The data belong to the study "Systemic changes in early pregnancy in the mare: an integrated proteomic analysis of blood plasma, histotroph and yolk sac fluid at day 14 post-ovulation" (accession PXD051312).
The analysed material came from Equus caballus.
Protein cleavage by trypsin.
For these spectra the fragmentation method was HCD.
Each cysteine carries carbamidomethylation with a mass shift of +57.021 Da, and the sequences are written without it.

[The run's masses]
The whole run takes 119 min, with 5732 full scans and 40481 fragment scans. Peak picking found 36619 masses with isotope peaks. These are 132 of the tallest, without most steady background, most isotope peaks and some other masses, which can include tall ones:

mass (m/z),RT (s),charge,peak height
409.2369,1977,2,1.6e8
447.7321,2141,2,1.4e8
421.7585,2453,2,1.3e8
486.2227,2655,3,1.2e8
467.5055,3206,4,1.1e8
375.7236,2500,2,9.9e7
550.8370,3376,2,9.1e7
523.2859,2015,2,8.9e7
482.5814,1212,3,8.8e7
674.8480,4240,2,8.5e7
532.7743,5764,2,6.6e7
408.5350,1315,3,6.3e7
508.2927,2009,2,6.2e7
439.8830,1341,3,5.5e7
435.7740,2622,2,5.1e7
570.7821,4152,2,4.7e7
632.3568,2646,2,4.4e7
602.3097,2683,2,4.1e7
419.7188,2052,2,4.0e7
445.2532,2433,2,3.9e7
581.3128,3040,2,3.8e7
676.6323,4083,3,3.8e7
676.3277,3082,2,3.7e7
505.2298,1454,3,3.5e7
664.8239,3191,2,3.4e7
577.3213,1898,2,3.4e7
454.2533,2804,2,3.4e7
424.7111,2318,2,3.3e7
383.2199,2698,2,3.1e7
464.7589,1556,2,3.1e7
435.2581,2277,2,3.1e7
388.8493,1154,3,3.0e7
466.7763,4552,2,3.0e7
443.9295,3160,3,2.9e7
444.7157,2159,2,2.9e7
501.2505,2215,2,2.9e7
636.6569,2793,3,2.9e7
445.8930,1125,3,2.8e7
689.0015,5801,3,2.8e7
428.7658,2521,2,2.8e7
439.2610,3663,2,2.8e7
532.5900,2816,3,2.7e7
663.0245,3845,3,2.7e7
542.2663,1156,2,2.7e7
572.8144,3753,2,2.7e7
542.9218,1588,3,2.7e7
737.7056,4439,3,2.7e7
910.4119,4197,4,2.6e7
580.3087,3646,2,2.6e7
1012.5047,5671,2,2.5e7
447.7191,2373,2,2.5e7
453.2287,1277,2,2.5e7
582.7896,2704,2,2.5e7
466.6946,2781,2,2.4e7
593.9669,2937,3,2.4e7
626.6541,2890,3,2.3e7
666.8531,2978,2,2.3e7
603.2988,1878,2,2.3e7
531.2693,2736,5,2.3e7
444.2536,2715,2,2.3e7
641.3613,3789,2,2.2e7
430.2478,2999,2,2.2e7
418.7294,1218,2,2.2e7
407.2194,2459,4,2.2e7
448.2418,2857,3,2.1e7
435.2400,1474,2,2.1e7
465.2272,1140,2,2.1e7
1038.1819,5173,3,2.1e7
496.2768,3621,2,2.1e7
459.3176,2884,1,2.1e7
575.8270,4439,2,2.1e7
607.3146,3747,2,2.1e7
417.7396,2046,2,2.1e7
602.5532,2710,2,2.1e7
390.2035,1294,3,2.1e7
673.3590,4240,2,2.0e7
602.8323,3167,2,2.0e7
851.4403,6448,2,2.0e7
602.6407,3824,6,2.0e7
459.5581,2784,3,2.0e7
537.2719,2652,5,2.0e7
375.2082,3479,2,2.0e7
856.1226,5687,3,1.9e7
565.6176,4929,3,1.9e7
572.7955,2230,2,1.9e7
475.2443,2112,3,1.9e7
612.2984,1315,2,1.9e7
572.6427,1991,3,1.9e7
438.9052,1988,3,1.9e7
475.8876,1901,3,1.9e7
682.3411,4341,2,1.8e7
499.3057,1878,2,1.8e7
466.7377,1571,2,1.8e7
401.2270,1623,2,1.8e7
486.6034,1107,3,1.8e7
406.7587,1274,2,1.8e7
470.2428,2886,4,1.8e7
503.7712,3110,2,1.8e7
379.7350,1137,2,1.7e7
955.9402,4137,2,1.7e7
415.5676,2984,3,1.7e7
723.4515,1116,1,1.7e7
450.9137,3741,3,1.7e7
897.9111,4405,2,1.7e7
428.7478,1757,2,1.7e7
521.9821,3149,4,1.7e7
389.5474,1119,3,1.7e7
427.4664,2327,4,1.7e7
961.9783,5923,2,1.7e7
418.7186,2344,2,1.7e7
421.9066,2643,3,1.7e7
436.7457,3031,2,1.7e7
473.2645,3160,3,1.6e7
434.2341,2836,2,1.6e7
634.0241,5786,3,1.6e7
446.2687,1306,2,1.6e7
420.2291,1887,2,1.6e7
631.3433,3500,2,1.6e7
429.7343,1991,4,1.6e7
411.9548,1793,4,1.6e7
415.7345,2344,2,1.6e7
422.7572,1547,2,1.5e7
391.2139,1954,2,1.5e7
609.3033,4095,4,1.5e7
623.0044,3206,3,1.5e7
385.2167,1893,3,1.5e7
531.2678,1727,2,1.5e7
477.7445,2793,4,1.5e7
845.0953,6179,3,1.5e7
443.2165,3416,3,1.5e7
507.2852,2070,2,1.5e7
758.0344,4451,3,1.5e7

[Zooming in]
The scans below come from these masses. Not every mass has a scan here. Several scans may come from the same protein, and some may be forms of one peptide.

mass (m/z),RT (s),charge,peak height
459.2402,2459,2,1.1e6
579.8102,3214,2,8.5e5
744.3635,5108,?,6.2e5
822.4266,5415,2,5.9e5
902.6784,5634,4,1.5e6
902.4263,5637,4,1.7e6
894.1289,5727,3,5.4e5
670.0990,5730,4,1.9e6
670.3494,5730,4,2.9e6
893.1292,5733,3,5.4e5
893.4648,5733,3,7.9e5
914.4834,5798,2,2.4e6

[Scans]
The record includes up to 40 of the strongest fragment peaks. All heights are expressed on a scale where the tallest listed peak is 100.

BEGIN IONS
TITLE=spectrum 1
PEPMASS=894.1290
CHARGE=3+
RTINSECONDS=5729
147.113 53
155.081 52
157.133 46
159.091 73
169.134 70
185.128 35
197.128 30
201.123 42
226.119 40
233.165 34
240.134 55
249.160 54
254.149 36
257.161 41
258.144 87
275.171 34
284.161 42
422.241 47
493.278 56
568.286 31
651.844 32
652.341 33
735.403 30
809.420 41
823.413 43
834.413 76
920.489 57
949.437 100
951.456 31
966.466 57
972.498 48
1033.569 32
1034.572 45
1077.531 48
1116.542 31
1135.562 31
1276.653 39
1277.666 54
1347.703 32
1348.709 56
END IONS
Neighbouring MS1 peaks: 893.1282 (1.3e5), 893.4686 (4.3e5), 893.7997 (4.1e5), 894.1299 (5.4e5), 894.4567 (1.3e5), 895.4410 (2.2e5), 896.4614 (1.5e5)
Fragment assignments:
949.437 → b9
258.144 → y2-NH3
834.413 → b8
159.091 → imm. W
169.134 → internal-PV-CO
920.489 → y8
493.278 → y4
1348.709 → y12 isotope
249.160 → a2
147.113 → y1
155.081 → internal-GP
1077.531 → b10
422.241 → y3
157.133 → internal-AL-CO
1034.572 → y9 isotope
257.161 → y2-H2O
254.149 → internal-GPV
185.128 → internal-AL
275.171 → y2
1347.703 → y12
1033.569 → y9
1116.542 → b11-H2O
197.128 → internal-PV
735.403 → y6
Peptide call: LYGRGATDDKGPVAGWINALEAFQK with an M+3 precursor
Reliability: 0.99
Runners-up: none
From: Cytosolic non-specific dipeptidase (CNDP2, F7B5P1)

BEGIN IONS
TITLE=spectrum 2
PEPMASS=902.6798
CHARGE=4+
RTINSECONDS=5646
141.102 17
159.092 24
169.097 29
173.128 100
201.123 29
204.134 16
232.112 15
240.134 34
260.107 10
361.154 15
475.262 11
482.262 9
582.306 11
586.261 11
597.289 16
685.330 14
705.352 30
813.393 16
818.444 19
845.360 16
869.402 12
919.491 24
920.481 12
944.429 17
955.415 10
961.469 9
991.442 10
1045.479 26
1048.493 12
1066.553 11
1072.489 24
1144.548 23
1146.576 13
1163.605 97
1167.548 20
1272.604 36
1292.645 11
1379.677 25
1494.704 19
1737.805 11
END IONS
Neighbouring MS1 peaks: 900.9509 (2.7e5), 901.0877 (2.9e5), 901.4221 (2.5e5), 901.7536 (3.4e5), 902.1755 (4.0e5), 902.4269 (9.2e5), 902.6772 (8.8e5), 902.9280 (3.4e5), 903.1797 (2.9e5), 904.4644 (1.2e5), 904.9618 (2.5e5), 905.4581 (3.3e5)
Fragment assignments:
173.128 → a2
1163.605 → y10
1272.604 → b11
240.134 → internal-PAA
705.352 → y6
169.097 → internal-PA
201.123 → b2
1045.479 → b9
1379.677 → y12
919.491 → y8
159.092 → y4+++
1144.548 → b10
1167.548 → y21++
1494.704 → y13
818.444 → y7
141.102 → internal-PA-CO
204.134 → y2
597.289 → internal-PAALED
361.154 → b3
232.112 → internal-VC-CO
685.330 → b12++
1146.576 → y10-NH3
869.402 → y15++
1737.805 → y15
1292.645 → y11
582.306 → y10++
475.262 → y4
1066.553 → y9
260.107 → internal-VC
991.442 → y17++
482.262 → internal-PAALE
Peptide call: TVCVYGHLDVQPAALEDGWDSEPFTLTERDGK with an M+2 precursor
Reliability: 0.99
Runners-up: none
From: Cytosolic non-specific dipeptidase (CNDP2, F7B5P1)

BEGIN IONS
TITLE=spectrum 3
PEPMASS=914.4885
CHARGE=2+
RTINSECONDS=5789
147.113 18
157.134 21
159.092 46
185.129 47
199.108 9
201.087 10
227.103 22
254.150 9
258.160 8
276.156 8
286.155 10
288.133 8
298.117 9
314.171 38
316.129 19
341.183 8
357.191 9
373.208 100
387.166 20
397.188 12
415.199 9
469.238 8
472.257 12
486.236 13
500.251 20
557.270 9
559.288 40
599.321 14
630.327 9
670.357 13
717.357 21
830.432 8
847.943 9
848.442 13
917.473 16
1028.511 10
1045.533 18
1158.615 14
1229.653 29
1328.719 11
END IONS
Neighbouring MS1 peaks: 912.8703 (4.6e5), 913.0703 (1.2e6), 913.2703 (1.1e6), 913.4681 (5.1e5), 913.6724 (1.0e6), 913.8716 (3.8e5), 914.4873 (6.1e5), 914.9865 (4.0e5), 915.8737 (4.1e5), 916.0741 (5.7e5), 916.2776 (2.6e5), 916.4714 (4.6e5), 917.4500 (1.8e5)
Fragment assignments:
373.208 → y3
185.129 → b2
159.092 → imm. W
559.288 → y4
314.171 → b3
1229.653 → y11
227.103 → internal-PE
717.357 → y6
157.134 → a2
387.166 → internal-AEW
500.251 → b4
316.129 → internal-EW
1045.533 → y9
147.113 → y1
917.473 → y8
599.321 → b5
1158.615 → y10
486.236 → internal-AEWV
670.357 → b6
472.257 → a4
397.188 → internal-EWV-H2O
1328.719 → y12
201.087 → internal-AE
286.155 → internal-WV
1028.511 → y9-NH3
357.191 → internal-WVA
199.108 → internal-PE-CO
298.117 → internal-EW-H2O
415.199 → internal-EWV
630.327 → y5
276.156 → y2
258.160 → internal-WV-CO
288.133 → internal-EW-CO
Peptide call: LAEWVAIQSISAWPEK
Reliability: 0.99
Runners-up: none
From: Cytosolic non-specific dipeptidase (CNDP2, F7B5P1)

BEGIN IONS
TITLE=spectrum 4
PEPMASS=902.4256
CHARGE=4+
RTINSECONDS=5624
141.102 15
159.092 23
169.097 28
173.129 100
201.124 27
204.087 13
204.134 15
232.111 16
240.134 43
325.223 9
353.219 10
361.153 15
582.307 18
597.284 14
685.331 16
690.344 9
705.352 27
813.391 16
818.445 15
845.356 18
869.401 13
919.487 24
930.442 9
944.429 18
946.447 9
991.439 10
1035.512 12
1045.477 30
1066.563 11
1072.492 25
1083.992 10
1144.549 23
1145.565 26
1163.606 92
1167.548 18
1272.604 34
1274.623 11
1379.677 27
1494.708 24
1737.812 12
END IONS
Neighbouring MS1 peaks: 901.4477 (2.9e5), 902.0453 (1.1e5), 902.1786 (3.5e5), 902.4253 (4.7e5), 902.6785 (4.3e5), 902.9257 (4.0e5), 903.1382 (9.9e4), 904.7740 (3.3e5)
Fragment assignments:
173.129 → a2
1163.606 → y10
240.134 → internal-PAA
1272.604 → b11
1045.477 → b9
169.097 → internal-PA
201.124 → b2
1379.677 → y12
705.352 → y6
919.487 → y8
1494.708 → y13
159.092 → y4+++
1144.549 → b10
582.307 → y10++
1167.548 → y21++
685.331 → b12++
818.445 → y7
361.153 → b3
204.134 → y2
141.102 → internal-PA-CO
597.284 → internal-PAALED
869.401 → y15++
1737.812 → y15
1066.563 → y9
1274.623 → y11-H2O
991.439 → y17++
353.219 → internal-PAAL
930.442 → b8
690.344 → y12++
Peptide call: TVCVYGHLDVQPAALEDGWDSEPFTLTERDGK with an M+1 precursor
Reliability: 0.99
Runners-up: none
From: Cytosolic non-specific dipeptidase (CNDP2, F7B5P1)

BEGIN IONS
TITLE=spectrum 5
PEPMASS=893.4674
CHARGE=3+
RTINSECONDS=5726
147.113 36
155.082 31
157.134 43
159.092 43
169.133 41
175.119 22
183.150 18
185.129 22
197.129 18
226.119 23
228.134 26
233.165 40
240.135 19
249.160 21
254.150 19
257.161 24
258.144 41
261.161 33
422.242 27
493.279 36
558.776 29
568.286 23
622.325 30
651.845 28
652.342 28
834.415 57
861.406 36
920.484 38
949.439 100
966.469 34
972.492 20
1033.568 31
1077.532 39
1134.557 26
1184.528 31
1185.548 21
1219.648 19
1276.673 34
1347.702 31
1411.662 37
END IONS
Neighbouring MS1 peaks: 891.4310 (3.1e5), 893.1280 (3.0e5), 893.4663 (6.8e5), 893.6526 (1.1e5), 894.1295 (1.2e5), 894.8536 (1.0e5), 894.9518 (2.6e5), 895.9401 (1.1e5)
Fragment assignments:
949.439 → b9
834.415 → b8
157.134 → internal-AL-CO
159.092 → imm. W
258.144 → y2-NH3
169.133 → internal-PV-CO
1077.532 → b10
920.484 → y8
493.279 → y4
147.113 → y1
1276.673 → y11
155.082 → internal-GP
1033.568 → y9
1347.702 → y12
622.325 → y5
558.776 → b11-H2O++
422.242 → y3
1134.557 → b11
228.134 → internal-IN
257.161 → y2-H2O
185.129 → internal-AL
249.160 → a2
254.150 → internal-GPV
1219.648 → y10
197.129 → internal-PV
Peptide call: LYGRGATDDKGPVAGWINALEAFQK with an M+1 precursor
Reliability: 0.99
Runners-up: none
From: Cytosolic non-specific dipeptidase (CNDP2, F7B5P1)

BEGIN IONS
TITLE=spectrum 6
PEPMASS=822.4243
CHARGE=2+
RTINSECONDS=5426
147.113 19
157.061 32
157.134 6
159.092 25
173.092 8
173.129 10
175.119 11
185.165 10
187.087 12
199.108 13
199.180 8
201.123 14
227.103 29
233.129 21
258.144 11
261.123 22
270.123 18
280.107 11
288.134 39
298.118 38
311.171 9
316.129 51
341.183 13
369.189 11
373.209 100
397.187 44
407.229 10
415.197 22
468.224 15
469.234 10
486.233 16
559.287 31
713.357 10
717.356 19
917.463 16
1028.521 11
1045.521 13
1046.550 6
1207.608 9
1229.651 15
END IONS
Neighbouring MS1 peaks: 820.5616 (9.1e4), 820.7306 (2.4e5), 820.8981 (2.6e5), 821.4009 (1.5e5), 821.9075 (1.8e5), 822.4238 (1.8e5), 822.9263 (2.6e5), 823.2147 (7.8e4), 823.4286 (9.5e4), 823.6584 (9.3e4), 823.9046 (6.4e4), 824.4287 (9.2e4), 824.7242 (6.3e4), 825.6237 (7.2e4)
Compared with scan 3, the neutral mass is about 184.13 Da lighter. Shared peaks include that scan's y1, y3, y4, y6, y8, y9 and y11. Shifted by that mass: that scan's b4 to 316.129 (b2 here), b5 to 415.197 (b3 here), b6 to 486.233 (b4 here).
Fragment assignments:
373.209 → y3
316.129 → b2
397.187 → b3-H2O
288.134 → a2
298.118 → b2-H2O
559.287 → y4
227.103 → internal-PE
159.092 → imm. W
415.197 → b3
717.356 → y6
147.113 → y1
917.463 → y8
486.233 → b4
1229.651 → y11
468.224 → b4-H2O
201.123 → internal-SI
199.108 → internal-PE-CO
1045.521 → y9
258.144 → y2-H2O
173.129 → internal-SI-CO
Peptide call: EWVAIQSISAWPEK
Reliability: 0.99
Runners-up: none
From: Cytosolic non-specific dipeptidase (CNDP2, F7B5P1)

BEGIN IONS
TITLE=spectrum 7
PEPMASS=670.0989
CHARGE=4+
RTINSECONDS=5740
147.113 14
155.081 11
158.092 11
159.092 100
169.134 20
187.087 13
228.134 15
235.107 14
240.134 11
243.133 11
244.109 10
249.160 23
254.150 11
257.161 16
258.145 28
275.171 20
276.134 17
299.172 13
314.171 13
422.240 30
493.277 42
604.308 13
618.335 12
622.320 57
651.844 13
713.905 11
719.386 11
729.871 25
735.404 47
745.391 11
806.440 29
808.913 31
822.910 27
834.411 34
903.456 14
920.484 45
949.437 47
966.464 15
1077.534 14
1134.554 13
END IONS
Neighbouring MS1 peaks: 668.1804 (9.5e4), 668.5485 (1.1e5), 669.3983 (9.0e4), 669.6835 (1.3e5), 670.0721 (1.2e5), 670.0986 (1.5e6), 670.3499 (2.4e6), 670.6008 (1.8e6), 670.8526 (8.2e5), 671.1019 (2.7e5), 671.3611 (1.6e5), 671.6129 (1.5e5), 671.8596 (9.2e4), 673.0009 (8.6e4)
Fragment assignments:
159.092 → imm. W
622.320 → y5
735.404 → y6
949.437 → b9
920.484 → y8
493.277 → y4
834.411 → b8
422.240 → y3
806.440 → y7
258.145 → y2-NH3
822.910 → b16++
729.871 → b15++
249.160 → a2
275.171 → y2
276.134 → internal-FQ
257.161 → y2-H2O
228.134 → internal-IN
903.456 → y8-NH3
147.113 → y1
1077.534 → b10
299.172 → internal-INA
314.171 → internal-ALE
604.308 → y5-H2O
1134.554 → b11
618.335 → b6
243.133 → internal-LE
155.081 → internal-GP
254.150 → internal-GPV
719.386 → b7
244.109 → internal-GW
Peptide call: LYGRGATDDKGPVAGWINALEAFQK
Reliability: 0.99
Runners-up: none
From: Cytosolic non-specific dipeptidase (CNDP2, F7B5P1)

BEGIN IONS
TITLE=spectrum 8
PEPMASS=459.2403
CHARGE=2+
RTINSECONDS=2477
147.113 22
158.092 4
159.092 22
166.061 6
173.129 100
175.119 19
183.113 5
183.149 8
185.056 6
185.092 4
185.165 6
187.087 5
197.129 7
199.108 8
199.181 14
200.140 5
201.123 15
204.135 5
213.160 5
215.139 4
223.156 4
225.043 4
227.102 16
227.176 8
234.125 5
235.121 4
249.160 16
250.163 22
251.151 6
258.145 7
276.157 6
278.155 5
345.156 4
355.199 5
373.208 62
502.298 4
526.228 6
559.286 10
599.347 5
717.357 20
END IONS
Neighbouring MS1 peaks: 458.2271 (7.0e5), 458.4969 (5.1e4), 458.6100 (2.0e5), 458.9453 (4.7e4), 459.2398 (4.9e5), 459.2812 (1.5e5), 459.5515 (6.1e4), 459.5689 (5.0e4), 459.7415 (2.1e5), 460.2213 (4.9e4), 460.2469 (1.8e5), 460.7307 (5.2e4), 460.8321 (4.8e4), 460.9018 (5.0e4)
Relative to scan 6, this peptide measures about 726.37 Da lighter. Recurring here: that scan's y1, y3, y4 and y6.
Fragment assignments:
173.129 → a2
373.208 → y3
159.092 → imm. W
147.113 → y1
717.357 → y6
227.102 → internal-PE
201.123 → b2
559.286 → y4
199.108 → internal-PE-CO
258.145 → y2-H2O
276.157 → y2
183.113 → b2-H2O
355.199 → y3-H2O
345.156 → internal-SAW
Peptide call: SISAWPEK
Reliability: 0.99
Runners-up: none
From: Cytosolic non-specific dipeptidase (CNDP2, F7B5P1)

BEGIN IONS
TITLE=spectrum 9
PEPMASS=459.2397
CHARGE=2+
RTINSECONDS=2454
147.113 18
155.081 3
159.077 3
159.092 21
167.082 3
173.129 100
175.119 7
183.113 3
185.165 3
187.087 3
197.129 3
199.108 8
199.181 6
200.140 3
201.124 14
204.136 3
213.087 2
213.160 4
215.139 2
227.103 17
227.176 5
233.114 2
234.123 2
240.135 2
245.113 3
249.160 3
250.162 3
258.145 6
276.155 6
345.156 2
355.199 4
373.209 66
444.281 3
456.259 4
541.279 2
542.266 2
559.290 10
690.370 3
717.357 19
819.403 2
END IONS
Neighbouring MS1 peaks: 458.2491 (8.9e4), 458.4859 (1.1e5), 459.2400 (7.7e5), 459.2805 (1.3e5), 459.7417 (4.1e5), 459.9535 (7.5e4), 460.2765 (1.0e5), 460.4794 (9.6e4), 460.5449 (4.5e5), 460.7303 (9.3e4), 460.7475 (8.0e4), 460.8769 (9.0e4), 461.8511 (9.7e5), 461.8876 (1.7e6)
The same precursor as scan 8 and at about the same time. Shared peaks include that scan's b2, y1, y2, y3, y4 and y6.
Fragment assignments:
173.129 → a2
373.209 → y3
159.092 → imm. W
717.357 → y6
147.113 → y1
227.103 → internal-PE
201.124 → b2
559.290 → y4
199.108 → internal-PE-CO
276.155 → y2
258.145 → y2-H2O
355.199 → y3-H2O
183.113 → b2-H2O
159.077 → internal-SA
345.156 → internal-SAW
542.266 → y4-NH3
541.279 → y4-H2O
Peptide call: SISAWPEK
Reliability: 0.99
Runners-up: none
From: Cytosolic non-specific dipeptidase (CNDP2, F7B5P1)

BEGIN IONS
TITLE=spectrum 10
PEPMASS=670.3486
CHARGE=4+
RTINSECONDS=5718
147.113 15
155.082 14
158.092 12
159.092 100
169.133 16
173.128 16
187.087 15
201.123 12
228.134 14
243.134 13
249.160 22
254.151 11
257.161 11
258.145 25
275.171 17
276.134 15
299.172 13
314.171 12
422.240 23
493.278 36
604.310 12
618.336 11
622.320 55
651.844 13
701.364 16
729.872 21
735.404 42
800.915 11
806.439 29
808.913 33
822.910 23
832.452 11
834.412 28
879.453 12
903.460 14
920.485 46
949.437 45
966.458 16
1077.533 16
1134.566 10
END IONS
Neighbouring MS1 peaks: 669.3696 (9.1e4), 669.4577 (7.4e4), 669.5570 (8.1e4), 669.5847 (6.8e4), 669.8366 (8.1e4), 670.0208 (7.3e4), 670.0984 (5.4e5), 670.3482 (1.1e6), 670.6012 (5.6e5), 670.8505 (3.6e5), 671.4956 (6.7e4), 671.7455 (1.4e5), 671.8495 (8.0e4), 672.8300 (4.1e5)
Fragment assignments:
159.092 → imm. W
622.320 → y5
920.485 → y8
949.437 → b9
735.404 → y6
493.278 → y4
806.439 → y7
834.412 → b8
258.145 → y2-NH3
822.910 → b16++
422.240 → y3
249.160 → a2
729.872 → b15++
275.171 → y2
1077.533 → b10
701.364 → b14++
147.113 → y1
276.134 → internal-FQ
155.082 → internal-GP
228.134 → internal-IN
903.460 → y8-NH3
243.134 → internal-LE
299.172 → internal-INA
879.453 → b17++
314.171 → internal-ALE
604.310 → y5-H2O
257.161 → y2-H2O
254.151 → internal-GPV
618.336 → b6
Peptide call: LYGRGATDDKGPVAGWINALEAFQK with an M+1 precursor
Reliability: 0.99
Runners-up: none
From: Cytosolic non-specific dipeptidase (CNDP2, F7B5P1)

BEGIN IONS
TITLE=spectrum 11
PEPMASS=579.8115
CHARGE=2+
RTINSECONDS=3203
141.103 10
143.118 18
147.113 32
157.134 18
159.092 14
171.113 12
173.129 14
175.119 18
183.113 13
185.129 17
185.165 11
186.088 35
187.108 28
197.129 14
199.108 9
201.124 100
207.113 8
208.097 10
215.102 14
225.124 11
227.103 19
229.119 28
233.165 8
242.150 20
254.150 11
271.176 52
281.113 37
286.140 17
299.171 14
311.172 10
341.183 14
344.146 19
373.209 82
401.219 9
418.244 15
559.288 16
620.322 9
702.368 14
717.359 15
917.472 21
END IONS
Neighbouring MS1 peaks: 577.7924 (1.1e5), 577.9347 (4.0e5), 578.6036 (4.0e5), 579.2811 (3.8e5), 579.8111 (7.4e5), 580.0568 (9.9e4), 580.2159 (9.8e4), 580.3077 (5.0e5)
Against scan 8, the neutral mass is about 241.14 Da heavier. Shared peaks include scan 8's y1, y3, y4 and y6.
Fragment assignments:
373.209 → y3
147.113 → y1
917.472 → y8
242.150 → b2
559.288 → y4
717.359 → y6
159.092 → imm. W
225.124 → b2-NH3
311.172 → b3-H2O
Peptide call: IQSISAWPEK
Reliability: 0.99
Runners-up: none
From: Cytosolic non-specific dipeptidase (CNDP2, F7B5P1)

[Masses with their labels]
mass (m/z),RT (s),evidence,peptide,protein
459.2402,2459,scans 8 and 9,SISAWPEK,CNDP2
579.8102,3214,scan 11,IQSISAWPEK,CNDP2
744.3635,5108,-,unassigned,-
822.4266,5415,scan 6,EWVAIQSISAWPEK,CNDP2
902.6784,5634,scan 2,TVCVYGHLDVQPAALEDGWDSEPFTLTERDGK with an M+2 precursor,CNDP2
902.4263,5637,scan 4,TVCVYGHLDVQPAALEDGWDSEPFTLTERDGK with an M+1 precursor,CNDP2
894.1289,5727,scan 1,LYGRGATDDKGPVAGWINALEAFQK with an M+3 precursor,CNDP2
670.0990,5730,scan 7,LYGRGATDDKGPVAGWINALEAFQK,CNDP2
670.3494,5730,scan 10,LYGRGATDDKGPVAGWINALEAFQK with an M+1 precursor,CNDP2
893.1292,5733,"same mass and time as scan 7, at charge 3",LYGRGATDDKGPVAGWINALEAFQK,CNDP2
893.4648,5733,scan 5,LYGRGATDDKGPVAGWINALEAFQK with an M+1 precursor,CNDP2
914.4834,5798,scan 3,LAEWVAIQSISAWPEK,CNDP2

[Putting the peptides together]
- Scans 1, 2, 3, 4, 5, 6, 7, 8, 9, 10 and 11: 6 peptides of Cytosolic non-specific dipeptidase (CNDP2, F7B5P1). These scans cover residues 22-37 and 93-149 of its 475 residues.